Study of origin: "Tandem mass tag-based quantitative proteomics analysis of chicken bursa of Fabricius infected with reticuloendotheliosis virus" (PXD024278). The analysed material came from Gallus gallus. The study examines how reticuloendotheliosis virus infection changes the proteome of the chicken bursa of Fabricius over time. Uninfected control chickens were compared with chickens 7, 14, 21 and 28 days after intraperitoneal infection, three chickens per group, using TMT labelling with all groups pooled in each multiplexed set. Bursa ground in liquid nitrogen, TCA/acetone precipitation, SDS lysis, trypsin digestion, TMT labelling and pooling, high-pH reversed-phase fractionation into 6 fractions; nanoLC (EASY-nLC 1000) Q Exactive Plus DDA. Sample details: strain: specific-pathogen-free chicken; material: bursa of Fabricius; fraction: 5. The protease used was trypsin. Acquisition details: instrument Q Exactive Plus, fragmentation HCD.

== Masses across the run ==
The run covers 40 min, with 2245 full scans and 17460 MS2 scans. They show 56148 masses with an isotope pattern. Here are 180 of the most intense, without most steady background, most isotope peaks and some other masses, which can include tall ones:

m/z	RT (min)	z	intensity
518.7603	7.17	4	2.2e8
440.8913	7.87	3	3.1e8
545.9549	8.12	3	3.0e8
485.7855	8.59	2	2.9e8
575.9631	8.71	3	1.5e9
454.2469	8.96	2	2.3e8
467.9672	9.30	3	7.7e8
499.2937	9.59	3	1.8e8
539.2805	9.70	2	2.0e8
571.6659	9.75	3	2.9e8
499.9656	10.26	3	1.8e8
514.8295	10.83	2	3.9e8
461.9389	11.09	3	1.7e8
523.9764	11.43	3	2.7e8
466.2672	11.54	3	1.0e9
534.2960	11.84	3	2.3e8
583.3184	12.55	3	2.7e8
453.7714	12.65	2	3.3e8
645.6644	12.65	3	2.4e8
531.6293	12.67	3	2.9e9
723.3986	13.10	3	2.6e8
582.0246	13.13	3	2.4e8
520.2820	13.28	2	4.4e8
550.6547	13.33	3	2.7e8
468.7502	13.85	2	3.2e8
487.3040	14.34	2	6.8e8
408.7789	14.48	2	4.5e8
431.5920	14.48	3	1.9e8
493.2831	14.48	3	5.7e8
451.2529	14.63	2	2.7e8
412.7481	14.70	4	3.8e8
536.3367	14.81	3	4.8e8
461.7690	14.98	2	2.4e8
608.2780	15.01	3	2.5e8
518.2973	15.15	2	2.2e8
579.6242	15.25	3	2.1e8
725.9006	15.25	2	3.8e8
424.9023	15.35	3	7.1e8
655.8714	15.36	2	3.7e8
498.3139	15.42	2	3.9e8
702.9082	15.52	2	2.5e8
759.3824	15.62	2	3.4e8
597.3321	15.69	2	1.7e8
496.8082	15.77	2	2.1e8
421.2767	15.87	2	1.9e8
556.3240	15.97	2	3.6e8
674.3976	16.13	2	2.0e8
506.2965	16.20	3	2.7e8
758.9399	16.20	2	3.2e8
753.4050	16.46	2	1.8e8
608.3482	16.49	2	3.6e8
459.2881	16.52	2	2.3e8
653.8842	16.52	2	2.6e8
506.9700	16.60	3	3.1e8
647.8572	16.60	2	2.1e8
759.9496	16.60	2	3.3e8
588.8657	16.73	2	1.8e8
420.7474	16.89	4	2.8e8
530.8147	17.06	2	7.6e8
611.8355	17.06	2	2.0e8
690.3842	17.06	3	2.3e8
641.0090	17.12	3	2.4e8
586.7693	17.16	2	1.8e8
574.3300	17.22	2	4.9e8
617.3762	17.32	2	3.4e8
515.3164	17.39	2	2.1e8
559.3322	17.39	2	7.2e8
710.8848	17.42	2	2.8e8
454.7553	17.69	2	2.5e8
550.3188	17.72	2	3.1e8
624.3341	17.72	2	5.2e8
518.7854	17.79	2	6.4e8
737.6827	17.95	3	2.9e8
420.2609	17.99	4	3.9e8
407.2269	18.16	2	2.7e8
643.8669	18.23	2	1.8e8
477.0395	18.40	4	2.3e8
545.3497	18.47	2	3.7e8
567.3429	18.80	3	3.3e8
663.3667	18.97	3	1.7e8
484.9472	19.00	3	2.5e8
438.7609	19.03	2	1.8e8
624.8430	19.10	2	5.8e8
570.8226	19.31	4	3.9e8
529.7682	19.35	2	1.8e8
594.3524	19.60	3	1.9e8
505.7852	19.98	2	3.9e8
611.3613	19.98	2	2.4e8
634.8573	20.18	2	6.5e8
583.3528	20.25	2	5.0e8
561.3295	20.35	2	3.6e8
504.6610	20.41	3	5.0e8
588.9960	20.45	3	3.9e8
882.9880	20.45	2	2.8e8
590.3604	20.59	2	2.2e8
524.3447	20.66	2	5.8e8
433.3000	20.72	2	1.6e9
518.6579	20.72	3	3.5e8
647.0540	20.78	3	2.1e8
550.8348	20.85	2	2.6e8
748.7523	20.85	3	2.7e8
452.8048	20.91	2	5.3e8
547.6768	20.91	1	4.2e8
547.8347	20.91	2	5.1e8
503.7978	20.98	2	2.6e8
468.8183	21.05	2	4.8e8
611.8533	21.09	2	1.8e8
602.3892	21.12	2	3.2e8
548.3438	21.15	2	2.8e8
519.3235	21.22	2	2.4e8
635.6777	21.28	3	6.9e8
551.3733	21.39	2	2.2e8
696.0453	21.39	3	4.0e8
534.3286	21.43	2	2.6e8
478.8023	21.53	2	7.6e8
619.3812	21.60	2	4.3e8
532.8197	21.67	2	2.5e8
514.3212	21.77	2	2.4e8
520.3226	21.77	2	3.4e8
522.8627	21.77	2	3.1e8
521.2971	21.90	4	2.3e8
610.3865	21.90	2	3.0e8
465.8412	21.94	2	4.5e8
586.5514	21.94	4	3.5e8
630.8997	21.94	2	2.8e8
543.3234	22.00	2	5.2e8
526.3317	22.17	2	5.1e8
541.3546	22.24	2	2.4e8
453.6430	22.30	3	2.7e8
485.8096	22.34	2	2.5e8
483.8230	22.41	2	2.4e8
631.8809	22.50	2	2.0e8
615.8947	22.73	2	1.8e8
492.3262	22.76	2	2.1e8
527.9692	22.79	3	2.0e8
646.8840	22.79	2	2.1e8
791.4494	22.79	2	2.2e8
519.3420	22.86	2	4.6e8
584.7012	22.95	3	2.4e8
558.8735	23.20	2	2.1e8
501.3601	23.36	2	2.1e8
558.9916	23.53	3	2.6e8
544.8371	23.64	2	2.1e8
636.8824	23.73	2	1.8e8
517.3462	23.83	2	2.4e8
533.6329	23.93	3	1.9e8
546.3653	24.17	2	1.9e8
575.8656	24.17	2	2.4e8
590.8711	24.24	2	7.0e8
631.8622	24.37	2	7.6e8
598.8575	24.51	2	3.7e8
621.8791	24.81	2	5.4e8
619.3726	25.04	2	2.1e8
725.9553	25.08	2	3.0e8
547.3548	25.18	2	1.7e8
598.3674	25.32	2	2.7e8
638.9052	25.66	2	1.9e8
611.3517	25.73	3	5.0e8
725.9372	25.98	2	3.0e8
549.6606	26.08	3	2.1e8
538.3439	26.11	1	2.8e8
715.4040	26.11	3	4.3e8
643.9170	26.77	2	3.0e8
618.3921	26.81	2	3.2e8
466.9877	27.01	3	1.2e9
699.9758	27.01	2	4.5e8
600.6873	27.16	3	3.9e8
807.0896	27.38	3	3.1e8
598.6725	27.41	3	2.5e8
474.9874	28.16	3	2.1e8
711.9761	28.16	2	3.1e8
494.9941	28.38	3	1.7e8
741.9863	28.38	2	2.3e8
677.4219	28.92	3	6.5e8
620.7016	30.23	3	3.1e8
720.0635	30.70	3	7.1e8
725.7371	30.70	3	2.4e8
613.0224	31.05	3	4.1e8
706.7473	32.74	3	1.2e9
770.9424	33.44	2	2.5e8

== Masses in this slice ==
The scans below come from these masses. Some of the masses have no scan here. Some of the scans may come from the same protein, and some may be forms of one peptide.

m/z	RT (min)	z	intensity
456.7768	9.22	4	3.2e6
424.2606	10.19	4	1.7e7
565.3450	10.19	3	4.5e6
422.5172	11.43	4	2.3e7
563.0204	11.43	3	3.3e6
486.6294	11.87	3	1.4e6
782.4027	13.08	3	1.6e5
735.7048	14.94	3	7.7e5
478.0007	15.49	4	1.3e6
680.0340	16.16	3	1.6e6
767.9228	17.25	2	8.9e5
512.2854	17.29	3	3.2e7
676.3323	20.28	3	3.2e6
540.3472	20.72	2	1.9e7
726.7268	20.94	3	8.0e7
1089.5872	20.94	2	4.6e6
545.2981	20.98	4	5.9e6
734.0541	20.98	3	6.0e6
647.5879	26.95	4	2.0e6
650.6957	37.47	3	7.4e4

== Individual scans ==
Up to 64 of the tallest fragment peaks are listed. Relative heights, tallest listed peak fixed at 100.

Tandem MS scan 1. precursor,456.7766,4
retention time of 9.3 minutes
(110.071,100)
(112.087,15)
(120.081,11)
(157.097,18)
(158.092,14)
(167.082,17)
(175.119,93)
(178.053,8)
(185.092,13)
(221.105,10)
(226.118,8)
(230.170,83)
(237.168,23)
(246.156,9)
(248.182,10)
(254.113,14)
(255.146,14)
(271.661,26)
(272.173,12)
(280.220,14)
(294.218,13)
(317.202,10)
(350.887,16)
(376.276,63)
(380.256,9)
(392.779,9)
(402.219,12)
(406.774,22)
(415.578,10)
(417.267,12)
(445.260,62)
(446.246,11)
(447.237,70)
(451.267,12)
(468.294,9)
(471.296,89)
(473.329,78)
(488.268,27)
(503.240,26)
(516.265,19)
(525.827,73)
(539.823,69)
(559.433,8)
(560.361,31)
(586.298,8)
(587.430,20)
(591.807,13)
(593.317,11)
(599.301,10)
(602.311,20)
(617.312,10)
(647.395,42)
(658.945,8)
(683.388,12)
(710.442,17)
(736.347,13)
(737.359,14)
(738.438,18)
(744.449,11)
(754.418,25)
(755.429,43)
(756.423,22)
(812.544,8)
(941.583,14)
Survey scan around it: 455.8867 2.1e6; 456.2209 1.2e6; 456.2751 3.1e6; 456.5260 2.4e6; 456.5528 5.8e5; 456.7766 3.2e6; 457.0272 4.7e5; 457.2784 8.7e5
Fragment ions:
ion	m/z
H immonium	110.071
b4^2	471.296
whole tag	230.170
y2	473.329
b5^2	539.823
y1	376.276
y4	647.395
y3	560.361
y2^2	237.168
b3^2	406.774
b1	587.430
b4	941.583
b1^2	294.218
y3-NH3^2	272.173
y5	744.449
b3	812.544
a1	559.433
Rank 1: [+229.1629]-K[+229.1629]PQEHPSSPK[+229.1629] selected as M+2 - 0.99

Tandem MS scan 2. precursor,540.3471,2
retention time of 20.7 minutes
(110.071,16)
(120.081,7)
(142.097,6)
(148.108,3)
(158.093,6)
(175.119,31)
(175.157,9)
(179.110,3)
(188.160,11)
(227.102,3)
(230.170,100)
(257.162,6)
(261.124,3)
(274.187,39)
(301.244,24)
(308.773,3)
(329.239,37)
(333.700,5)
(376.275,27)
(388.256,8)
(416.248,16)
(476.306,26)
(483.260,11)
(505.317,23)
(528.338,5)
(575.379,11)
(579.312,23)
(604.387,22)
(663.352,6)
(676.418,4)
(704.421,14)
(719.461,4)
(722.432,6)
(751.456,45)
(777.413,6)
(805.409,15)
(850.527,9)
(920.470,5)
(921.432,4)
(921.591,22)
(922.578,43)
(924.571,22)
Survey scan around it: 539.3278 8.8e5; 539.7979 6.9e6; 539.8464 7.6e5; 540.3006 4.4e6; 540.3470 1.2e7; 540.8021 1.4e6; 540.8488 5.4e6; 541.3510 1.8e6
Fragment ions: none
Rank 1: none found

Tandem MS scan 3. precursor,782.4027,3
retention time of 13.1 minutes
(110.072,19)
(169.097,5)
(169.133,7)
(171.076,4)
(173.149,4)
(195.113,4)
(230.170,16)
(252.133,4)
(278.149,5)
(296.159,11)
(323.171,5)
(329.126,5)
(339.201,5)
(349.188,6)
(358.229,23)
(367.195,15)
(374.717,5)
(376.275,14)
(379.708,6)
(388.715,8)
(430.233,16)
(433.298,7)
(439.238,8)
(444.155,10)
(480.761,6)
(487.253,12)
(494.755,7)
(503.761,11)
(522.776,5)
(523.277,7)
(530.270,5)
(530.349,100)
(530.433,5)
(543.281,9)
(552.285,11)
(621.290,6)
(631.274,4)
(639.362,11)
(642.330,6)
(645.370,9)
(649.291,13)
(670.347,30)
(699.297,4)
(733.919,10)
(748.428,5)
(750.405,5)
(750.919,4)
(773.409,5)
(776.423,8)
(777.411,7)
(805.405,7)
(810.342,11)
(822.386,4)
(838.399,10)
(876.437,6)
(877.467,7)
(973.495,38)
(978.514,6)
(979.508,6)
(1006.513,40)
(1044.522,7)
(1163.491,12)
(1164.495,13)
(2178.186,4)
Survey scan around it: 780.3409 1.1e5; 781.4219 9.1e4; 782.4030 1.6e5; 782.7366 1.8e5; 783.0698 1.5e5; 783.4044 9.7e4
Fragment ions:
ion	m/z
y3	530.349
b7	1006.513
y7	973.495
y11^2	670.347
b1	358.229
H immonium	110.072
whole tag	230.170
b6-H2O^2	430.233
PPTA internal	367.195
y1	376.275
PPSHTE internal	649.291
y7^2	487.253
b4	639.362
b7^2	503.761
b8^2	552.285
PPT internal	296.159
PAC[+57.0215]D internal	444.155
b8-H2O^2	543.281
y4	645.370
b6^2	439.238
b5	776.423
b5^2	388.715
y8	1044.522
y2	433.298
b6	877.467
y5	805.405
b7-H2O^2	494.755
y6	876.437
b10-H2O^2	642.330
a7	978.514
b5-H2O^2	379.708
AP internal	169.097
PAC[+57.0215] internal	329.126
a5	748.428
PPT-H2O internal	278.149
y8^2	522.776
PP internal	195.113
Rank 1: [+229.1629]-QPPSHTEPPTAPAC[+57.0215]DPGK[+229.1629] - 0.99

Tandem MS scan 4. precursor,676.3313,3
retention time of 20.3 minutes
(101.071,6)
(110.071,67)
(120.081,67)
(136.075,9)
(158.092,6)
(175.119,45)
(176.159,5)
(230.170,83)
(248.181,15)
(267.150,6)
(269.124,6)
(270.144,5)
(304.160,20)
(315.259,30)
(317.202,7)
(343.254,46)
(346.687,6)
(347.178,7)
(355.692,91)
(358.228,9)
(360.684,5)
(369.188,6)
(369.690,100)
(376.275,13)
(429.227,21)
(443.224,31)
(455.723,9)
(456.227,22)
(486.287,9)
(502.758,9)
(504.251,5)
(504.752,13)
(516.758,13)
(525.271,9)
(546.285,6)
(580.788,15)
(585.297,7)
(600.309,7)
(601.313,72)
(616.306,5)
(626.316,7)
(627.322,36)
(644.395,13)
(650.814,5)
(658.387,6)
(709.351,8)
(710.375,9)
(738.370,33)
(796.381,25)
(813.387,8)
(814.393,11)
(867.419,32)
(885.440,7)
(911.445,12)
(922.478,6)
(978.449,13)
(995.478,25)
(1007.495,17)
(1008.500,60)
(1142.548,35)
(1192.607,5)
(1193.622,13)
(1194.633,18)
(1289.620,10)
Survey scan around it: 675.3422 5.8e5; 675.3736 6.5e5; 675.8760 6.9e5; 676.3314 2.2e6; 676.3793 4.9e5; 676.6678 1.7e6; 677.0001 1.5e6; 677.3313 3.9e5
Fragment ions:
ion	m/z
b4^2	369.690
whole tag	230.170
b3	601.313
H immonium	110.071
F immonium	120.081
y1	175.119
y9	1142.548
b4	738.370
y7	867.419
b5^2	443.224
y8	995.478
y6	796.381
y2	304.160
b7^2	580.788
b6^2	516.758
y8-NH3	978.449
y10	1289.620
Y immonium	136.075
a4	710.375
b1	358.228
b2	486.287
y5	709.351
b5	885.440
y1-NH3	158.092
y4	546.285
Q immonium	101.071
b9-H2O^2	650.814
b4-H2O^2	360.684
b8^2	616.306
Rank 1: [+229.1629]-QQDHFFQASYLEER - 0.99

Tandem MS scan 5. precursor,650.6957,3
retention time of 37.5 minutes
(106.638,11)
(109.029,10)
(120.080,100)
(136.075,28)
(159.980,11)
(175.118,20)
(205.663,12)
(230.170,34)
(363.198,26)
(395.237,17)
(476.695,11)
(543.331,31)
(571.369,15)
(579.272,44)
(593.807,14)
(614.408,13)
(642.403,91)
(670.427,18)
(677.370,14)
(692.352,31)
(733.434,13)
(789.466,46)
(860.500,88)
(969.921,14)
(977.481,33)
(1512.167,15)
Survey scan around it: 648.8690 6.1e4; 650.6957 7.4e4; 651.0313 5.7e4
Fragment ions:
ion	m/z
F immonium	120.080
b4	642.403
b6	860.500
b5	789.466
y5	579.272
whole tag	230.170
y9	977.481
b3	543.331
y6	692.352
y3	363.198
y1	175.118
Rank 1: [+229.1629]-LAEVFALGEVLTDTSR - 0.99

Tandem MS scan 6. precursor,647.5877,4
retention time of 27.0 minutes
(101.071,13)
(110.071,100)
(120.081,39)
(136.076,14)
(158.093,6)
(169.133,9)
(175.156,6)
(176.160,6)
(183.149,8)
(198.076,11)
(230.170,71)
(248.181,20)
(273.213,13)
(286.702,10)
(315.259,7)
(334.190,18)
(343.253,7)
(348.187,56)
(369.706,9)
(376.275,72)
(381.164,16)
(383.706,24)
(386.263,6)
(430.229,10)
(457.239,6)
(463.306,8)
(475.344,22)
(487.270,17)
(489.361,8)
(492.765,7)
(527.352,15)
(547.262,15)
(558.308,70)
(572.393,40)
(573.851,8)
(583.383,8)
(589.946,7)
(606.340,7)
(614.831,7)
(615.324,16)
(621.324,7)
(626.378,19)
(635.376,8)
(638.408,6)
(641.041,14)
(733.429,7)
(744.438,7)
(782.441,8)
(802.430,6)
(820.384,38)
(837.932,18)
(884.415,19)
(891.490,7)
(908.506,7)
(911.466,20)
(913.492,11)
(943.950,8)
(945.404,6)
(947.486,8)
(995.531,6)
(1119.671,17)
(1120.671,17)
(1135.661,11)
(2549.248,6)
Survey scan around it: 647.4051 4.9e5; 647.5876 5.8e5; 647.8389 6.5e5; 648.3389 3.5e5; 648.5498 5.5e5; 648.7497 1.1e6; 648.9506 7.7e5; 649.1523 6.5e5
Fragment ions:
ion	m/z
H immonium	110.071
y1	376.275
whole tag	230.170
b4	558.308
b5^2	348.187
y3	572.393
F immonium	120.081
b13^2	820.384
b6^2	383.706
y2	475.344
y13^2	911.466
b14^2	884.415
y12^2	837.932
b3	487.270
Y immonium	136.076
Q immonium	101.071
y3^2	286.702
b7^2	457.239
Rank 1: [+229.1629]-EGAAHAFAQYNLDQFTPVK[+229.1629] plus a sodium ion in place of a proton (+21.982 Da), site not determined - 0.90

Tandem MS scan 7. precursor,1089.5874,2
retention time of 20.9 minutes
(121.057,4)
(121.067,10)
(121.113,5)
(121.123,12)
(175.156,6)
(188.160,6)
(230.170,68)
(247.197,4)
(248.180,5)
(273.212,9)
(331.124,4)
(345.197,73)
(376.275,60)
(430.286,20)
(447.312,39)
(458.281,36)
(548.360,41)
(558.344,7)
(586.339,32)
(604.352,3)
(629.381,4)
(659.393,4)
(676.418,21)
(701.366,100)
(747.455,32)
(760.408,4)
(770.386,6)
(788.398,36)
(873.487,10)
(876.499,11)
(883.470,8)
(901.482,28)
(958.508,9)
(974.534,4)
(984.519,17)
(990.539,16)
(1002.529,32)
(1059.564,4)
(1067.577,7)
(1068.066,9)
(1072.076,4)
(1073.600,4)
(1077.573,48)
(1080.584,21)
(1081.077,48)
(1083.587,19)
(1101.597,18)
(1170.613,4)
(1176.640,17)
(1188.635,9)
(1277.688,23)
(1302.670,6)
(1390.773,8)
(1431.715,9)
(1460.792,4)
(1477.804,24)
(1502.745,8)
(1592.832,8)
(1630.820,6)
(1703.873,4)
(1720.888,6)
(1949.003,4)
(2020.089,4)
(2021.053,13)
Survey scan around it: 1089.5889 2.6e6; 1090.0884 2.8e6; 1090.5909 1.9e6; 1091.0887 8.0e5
Fragment ions:
ion	m/z
b4	701.366
b1	345.197
whole tag	230.170
y1	376.275
y8	1077.573
precursor-NH3^2	1081.077
y3	548.360
y2	447.312
b5	788.398
b2	458.281
b3	586.339
b7	1002.529
y5	747.455
b6	901.482
y12	1477.804
y10	1277.688
y4	676.418
precursor-H2O^2	1080.584
a2	430.286
b8-H2O	1083.587
b8	1101.597
y9	1176.640
b7-H2O	984.519
y7	990.539
y6	876.499
a6	873.487
b11	1431.715
b9	1188.635
y13	1592.832
b6-H2O	883.470
y11	1390.773
b12	1502.745
a3	558.344
b10	1302.670
b13	1630.820
y14	1720.888
b5-H2O	770.386
a7	974.534
y4-NH3	659.393
a8	1073.600
a5	760.408
y8-H2O	1059.564
QDS internal	331.124
b9-H2O	1170.613
y14-NH3	1703.873
Rank 1: [+229.1629]-DIQDSLTVSNEAQTAK[+229.1629] - 0.99

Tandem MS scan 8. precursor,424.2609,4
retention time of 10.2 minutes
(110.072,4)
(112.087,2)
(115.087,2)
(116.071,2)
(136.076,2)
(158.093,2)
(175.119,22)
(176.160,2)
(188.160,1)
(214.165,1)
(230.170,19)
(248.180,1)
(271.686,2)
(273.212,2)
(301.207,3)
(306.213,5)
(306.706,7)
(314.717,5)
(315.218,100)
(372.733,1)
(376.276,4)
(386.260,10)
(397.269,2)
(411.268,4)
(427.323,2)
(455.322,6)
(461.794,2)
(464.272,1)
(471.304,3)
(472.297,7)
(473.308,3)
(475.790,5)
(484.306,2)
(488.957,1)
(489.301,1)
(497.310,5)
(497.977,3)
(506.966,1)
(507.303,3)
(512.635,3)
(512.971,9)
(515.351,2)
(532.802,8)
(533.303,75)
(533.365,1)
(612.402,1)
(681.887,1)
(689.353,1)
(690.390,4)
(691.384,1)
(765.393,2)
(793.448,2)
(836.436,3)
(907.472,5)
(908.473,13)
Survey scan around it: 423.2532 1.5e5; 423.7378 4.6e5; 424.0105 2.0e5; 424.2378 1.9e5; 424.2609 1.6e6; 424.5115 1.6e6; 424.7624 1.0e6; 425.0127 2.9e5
Fragment ions:
ion	m/z
y3^2	315.218
b5^2	533.303
y1	175.119
whole tag	230.170
y3-NH3^2	306.706
b4^2	475.790
b3^2	411.268
b1	301.207
b7^3	507.303
y1-NH3	158.093
Y immonium	136.076
y2-NH3	515.351
YK[+229.1629]ED internal	765.393
R-NH3 immonium	112.087
a1	273.212
b2	464.272
y3-NH3	612.402
y4^2	372.733
Rank 1: [+229.1629]-AYK[+229.1629]EDPK[+229.1629]R - 0.99

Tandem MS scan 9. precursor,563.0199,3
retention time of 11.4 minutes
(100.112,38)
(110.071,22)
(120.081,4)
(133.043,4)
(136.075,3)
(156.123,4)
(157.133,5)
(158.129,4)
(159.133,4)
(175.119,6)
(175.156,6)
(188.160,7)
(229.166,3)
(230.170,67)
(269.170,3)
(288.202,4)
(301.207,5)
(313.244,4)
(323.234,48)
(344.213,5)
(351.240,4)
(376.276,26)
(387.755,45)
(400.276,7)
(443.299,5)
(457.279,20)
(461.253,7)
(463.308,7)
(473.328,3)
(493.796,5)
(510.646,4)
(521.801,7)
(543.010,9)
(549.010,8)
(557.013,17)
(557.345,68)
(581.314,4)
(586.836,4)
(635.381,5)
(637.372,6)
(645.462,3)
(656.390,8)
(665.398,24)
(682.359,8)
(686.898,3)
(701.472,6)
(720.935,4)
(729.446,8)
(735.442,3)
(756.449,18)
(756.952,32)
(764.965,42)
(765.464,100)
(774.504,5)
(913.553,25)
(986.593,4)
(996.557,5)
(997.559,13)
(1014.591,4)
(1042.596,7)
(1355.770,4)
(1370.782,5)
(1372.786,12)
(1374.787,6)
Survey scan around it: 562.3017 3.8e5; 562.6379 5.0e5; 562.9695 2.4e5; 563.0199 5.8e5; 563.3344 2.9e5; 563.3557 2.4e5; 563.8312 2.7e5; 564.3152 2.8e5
Fragment ions:
ion	m/z
precursor-NH3^3	557.345
whole tag	230.170
y3^2	323.234
y4^2	387.755
y1	376.276
b4	913.553
b4^2	457.279
precursor-H2O^3	557.013
b7^2	656.390
b5	1042.596
b5^2	521.801
b2	701.472
y6^2	493.796
y4	774.504
b1	344.213
b2^2	351.240
y6	986.593
y3	645.462
Rank 1: [+229.1629]-NK[+229.1629]PDEIRK[+229.1629] - 0.95

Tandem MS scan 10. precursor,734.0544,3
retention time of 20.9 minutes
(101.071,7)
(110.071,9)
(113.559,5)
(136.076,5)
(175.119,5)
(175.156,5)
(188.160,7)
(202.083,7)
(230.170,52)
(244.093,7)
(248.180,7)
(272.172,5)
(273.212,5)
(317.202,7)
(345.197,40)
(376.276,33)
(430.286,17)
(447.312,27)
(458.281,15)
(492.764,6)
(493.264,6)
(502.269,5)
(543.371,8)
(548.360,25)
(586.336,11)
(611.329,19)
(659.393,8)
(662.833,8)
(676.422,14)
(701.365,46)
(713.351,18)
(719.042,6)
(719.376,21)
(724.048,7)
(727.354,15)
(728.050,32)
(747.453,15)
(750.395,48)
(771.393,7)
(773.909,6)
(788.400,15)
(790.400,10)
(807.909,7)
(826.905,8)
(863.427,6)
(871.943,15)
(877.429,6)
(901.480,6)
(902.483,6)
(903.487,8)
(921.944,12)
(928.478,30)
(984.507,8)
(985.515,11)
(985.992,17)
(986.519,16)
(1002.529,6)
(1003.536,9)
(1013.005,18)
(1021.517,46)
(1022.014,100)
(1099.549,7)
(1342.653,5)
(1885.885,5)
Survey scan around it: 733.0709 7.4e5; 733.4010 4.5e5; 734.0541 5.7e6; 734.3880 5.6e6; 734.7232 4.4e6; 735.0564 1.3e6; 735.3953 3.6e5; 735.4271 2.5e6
Relative to scan 7, the neutral mass is about 21.98 Da heavier. Recurring here: scan 7's b5, b6, b7, y1, y2, y3, y4 and y5. Shifted by that mass: that scan's y8 to 1099.549.
Fragment ions:
ion	m/z
whole tag	230.170
y12^2	750.395
b4	701.365
b1	345.197
y1	376.276
precursor-H2O^3	728.050
y15^2	928.478
y2	447.312
y3	548.360
a2	430.286
y5	747.453
b5	788.400
b2	458.281
y14^2	871.943
y4	676.422
b3	586.336
y4-NH3	659.393
SN internal	202.083
y8	1099.549
y13^2	807.909
QD internal	244.093
a1	317.202
Q immonium	101.071
b6 iso1	902.483
b7	1002.529
b6	901.480
y14-NH3^2	863.427
Rank 1: [+229.1629]-DIQDSLTVSNEAQTAK[+229.1629] with a sodium ion in place of a proton (+21.982 Da); the site is not settled - 0.90

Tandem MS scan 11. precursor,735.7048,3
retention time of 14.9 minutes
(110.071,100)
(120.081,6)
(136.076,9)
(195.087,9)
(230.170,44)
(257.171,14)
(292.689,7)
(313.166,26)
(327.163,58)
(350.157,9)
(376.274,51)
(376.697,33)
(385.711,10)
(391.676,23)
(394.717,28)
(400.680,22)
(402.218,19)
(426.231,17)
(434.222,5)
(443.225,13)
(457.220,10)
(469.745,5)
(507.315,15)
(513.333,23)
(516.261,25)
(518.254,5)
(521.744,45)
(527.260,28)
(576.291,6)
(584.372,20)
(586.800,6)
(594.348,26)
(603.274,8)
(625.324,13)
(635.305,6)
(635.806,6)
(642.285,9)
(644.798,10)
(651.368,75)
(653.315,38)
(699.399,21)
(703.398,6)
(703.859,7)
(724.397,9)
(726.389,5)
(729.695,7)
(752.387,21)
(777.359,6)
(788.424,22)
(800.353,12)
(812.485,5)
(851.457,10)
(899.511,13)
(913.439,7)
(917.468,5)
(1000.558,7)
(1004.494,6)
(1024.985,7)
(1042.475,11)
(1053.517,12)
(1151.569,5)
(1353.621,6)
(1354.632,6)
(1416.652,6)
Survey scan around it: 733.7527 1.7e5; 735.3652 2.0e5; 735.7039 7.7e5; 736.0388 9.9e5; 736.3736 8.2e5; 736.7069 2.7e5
Fragment ions:
ion	m/z
H immonium	110.071
y1	376.274
b7^2	521.744
whole tag	230.170
b2	527.260
y2	513.333
b5-H2O^2	391.676
b5^2	400.680
y4	699.399
y3	584.372
y2^2	257.171
y6	899.511
b5	800.353
b7	1042.475
b6^2	457.220
b9-H2O^2	644.798
b4^2	350.157
Y immonium	136.076
b3	642.285
b8^2	603.274
y3^2	292.689
precursor-H2O^3	729.695
b6	913.439
y7	1000.558
y5	812.485
Rank 1: [+229.1629]-C[+57.0215]HDGTIEYTSIDAHK[+229.1629] - 0.99
Apparently also in the isolation window: [+229.1629]-GDNHVVSDFSEHGSMK[+229.1629], 3+, precursor 735.37. Ions: b2 402.218, y2 507.315, b3 516.261, y3 594.348, y4 651.368, b4 653.315, b5 752.387, y5 788.424, b6 851.457, y6 917.468, y7 1004.494, b8 1053.517, y8 1151.569, y10 1353.621, b11 1416.652

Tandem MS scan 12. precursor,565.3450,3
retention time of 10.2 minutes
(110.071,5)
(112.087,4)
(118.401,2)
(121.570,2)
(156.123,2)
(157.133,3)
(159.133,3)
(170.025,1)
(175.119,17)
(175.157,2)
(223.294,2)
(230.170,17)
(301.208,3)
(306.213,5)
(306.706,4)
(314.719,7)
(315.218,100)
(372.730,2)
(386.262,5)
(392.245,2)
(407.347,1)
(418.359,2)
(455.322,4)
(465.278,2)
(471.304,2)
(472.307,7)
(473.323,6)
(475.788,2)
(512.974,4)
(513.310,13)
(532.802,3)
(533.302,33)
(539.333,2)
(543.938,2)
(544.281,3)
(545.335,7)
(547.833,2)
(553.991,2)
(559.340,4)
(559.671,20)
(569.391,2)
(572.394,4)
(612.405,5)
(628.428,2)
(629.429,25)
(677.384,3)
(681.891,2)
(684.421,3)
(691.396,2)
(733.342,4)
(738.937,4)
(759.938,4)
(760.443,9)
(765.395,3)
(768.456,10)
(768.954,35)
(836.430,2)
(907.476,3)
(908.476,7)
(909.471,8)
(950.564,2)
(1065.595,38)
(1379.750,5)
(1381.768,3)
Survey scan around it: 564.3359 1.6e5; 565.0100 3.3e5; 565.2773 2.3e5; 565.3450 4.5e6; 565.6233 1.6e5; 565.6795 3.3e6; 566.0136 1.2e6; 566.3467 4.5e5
Same neutral mass as scan 8, at another charge and at about the same time. Shared peaks include scan 8's b1, b4^2, b5^2, y1, y3^2 and y4^2.
Fragment ions:
ion	m/z
y3^2	315.218
b5	1065.595
b5^2	533.302
y3	629.429
precursor-NH3^3	559.671
whole tag	230.170
y1	175.119
y3-NH3	612.405
y3-NH3^2	306.706
precursor-H2O^3	559.340
R-NH3 immonium	112.087
YK[+229.1629]ED internal	765.395
b1	301.208
b4^2	475.788
y4^2	372.730
b4	950.564
y7^3	465.278
Rank 1: [+229.1629]-AYK[+229.1629]EDPK[+229.1629]R - 0.95

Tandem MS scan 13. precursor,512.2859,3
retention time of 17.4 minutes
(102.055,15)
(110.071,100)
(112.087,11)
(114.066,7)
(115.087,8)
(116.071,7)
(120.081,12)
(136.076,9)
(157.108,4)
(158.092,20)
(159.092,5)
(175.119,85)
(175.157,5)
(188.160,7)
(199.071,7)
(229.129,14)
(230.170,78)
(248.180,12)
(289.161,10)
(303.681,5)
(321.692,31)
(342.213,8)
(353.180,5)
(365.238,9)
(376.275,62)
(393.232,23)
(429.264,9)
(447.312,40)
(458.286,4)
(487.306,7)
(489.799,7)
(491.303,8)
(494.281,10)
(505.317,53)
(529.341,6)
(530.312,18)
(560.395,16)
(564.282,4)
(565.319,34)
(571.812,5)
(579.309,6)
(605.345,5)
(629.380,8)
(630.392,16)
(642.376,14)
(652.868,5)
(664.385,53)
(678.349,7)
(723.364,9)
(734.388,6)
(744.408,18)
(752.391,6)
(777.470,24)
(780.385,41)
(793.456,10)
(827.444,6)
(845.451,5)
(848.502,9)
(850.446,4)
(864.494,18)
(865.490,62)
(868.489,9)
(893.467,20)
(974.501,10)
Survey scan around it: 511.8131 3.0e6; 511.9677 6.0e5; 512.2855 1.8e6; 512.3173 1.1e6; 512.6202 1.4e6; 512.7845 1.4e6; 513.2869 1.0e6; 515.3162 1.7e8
Fragment ions:
ion	m/z
H immonium	110.071
whole tag	230.170
y1	376.275
y2	505.317
b5	780.385
y3^2	321.692
b1	393.232
b6	893.467
E immonium	102.055
y3	642.376
Y immonium	136.076
a1	365.238
b4	723.364
y2-H2O	487.306
b2	579.309
a5	752.391
W immonium	159.092
y8^2	571.812
Rank 1: [+229.1629]-YWGSGLHEK[+229.1629] - 0.99

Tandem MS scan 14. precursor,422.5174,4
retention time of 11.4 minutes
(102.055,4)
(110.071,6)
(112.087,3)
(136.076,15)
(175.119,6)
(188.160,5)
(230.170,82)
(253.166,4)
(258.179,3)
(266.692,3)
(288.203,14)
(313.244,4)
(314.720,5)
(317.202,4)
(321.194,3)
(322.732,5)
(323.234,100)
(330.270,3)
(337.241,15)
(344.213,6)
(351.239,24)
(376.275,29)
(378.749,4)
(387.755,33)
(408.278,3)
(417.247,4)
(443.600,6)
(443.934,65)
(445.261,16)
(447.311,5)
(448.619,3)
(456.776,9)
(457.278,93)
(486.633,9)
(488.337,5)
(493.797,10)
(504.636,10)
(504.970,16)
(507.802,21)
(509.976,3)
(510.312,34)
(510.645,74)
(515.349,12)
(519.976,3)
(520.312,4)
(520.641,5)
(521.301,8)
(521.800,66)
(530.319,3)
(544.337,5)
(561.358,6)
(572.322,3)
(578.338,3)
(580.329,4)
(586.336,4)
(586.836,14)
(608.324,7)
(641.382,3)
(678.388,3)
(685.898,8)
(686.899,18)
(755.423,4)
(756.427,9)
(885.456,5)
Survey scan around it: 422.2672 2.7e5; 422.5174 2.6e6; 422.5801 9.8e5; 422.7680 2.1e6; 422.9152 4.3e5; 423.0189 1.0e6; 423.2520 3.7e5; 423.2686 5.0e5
The same neutral mass as scan 9, in a different charge state and at about the same time. Recurring here: that scan's b1, b2^2, b4^2, b5^2, y1, y3^2, y4^2 and y6^2.
Fragment ions:
ion	m/z
y3^2	323.234
b4^2	457.278
whole tag	230.170
b5^2	521.800
y4^2	387.755
y1	376.275
b2^2	351.239
y2-NH3	515.349
y6^2	493.797
b1	344.213
y3-NH3^2	314.720
E immonium	102.055
y4-H2O^2	378.749
y2-NH3^2	258.179
y7^3	448.619
b6^2	578.338
y2^2	266.692
R-NH3 immonium	112.087
Rank 1: [+229.1629]-NK[+229.1629]PDEIRK[+229.1629] - 0.99

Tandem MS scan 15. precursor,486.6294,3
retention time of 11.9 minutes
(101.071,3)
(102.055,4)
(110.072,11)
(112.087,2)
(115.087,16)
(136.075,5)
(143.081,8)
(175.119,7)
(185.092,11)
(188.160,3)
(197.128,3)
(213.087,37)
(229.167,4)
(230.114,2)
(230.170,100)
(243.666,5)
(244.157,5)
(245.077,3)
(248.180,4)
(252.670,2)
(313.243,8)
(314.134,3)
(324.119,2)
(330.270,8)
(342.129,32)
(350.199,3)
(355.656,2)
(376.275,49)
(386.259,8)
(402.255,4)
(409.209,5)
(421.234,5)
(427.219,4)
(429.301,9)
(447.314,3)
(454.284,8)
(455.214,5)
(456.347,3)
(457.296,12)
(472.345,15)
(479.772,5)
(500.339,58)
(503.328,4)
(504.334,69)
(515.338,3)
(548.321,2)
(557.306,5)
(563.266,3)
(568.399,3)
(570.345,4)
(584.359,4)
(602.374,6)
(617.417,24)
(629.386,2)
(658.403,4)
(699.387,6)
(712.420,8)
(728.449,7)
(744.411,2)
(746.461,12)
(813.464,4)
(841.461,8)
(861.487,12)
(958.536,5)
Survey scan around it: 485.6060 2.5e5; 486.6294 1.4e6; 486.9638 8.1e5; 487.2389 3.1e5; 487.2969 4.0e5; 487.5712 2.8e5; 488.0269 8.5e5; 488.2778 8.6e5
Fragment ions:
ion	m/z
whole tag	230.170
y2	504.334
b3	500.339
y1	376.275
PD internal	213.087
PDE internal	342.129
y3	617.417
a2	115.087
a3	472.345
y5	861.487
y4	746.461
PD-CO internal	185.092
AK[+229.1629] internal	429.301
b2	143.081
b5	712.420
b6	841.461
y4-H2O	728.449
K[+229.1629]PDE internal	699.387
y2-NH3^2	244.157
y6	958.536
y6^2	479.772
b6^2	421.234
PDEI internal	455.214
y7^2	658.403
E immonium	102.055
K[+229.1629]PD internal	570.345
a6	813.464
DE internal	245.077
Q immonium	101.071
PDE-H2O internal	324.119
y2^2	252.670
Rank 1: AAK[+229.1629]PDEIQK[+229.1629] - 0.99

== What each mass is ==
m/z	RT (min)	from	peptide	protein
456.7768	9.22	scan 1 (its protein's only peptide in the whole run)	[+229.1629]-K[+229.1629]PQEHPSSPK[+229.1629] selected as M+2	PDLIM7 (rests on one peptide)
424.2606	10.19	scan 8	[+229.1629]-AYK[+229.1629]EDPK[+229.1629]R	VRK1
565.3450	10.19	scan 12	[+229.1629]-AYK[+229.1629]EDPK[+229.1629]R	VRK1
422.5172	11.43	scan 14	[+229.1629]-NK[+229.1629]PDEIRK[+229.1629]	VRK1
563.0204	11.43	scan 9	[+229.1629]-NK[+229.1629]PDEIRK[+229.1629]	VRK1
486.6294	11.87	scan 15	AAK[+229.1629]PDEIQK[+229.1629]	VRK1
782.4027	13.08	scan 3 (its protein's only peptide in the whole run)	[+229.1629]-QPPSHTEPPTAPAC[+57.0215]DPGK[+229.1629]	PDLIM7 (rests on one peptide)
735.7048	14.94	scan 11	[+229.1629]-C[+57.0215]HDGTIEYTSIDAHK[+229.1629]	VRK1
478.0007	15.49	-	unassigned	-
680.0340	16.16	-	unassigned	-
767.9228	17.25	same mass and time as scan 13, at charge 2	[+229.1629]-YWGSGLHEK[+229.1629]	VRK1
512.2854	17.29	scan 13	[+229.1629]-YWGSGLHEK[+229.1629]	VRK1
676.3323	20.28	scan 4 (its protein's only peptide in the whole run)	[+229.1629]-QQDHFFQASYLEER	PLEK (rests on one peptide)
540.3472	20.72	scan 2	unassigned	-
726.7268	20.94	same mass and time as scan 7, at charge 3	[+229.1629]-DIQDSLTVSNEAQTAK[+229.1629]	CAPZA2
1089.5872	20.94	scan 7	[+229.1629]-DIQDSLTVSNEAQTAK[+229.1629]	CAPZA2
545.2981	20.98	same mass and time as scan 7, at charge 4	[+229.1629]-DIQDSLTVSNEAQTAK[+229.1629]	CAPZA2
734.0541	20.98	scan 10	[+229.1629]-DIQDSLTVSNEAQTAK[+229.1629] with a sodium ion in place of a proton (+21.982 Da) (unlocalised)	CAPZA2
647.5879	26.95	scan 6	[+229.1629]-EGAAHAFAQYNLDQFTPVK[+229.1629] + a sodium ion in place of a proton (+21.982 Da) (site open)	CAPZA2
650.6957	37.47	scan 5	[+229.1629]-LAEVFALGEVLTDTSR	VRK1

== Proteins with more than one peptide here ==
- Scans 1 and 3: 2 peptides of PDZ and LIM domain protein 7 (PDLIM7, A0A0E4AX31). These scans cover residues 103-112 and 251-268 of its 808 residues.
- Scans 5, 8, 9, 11, 12, 13, 14 and 15: 6 peptides of Serine/threonine-protein kinase VRK1 (VRK1, A0A8V0YTL9). These scans cover residues 56-71, 127-135, 150-158, 249-271 and 331-338 of its 570 residues.
- Scans 6, 7 and 10: 2 peptides of F-actin-capping protein subunit alpha-2 (CAPZA2, P28497). These scans cover residues 48-66 and 211-226 of its 286 residues.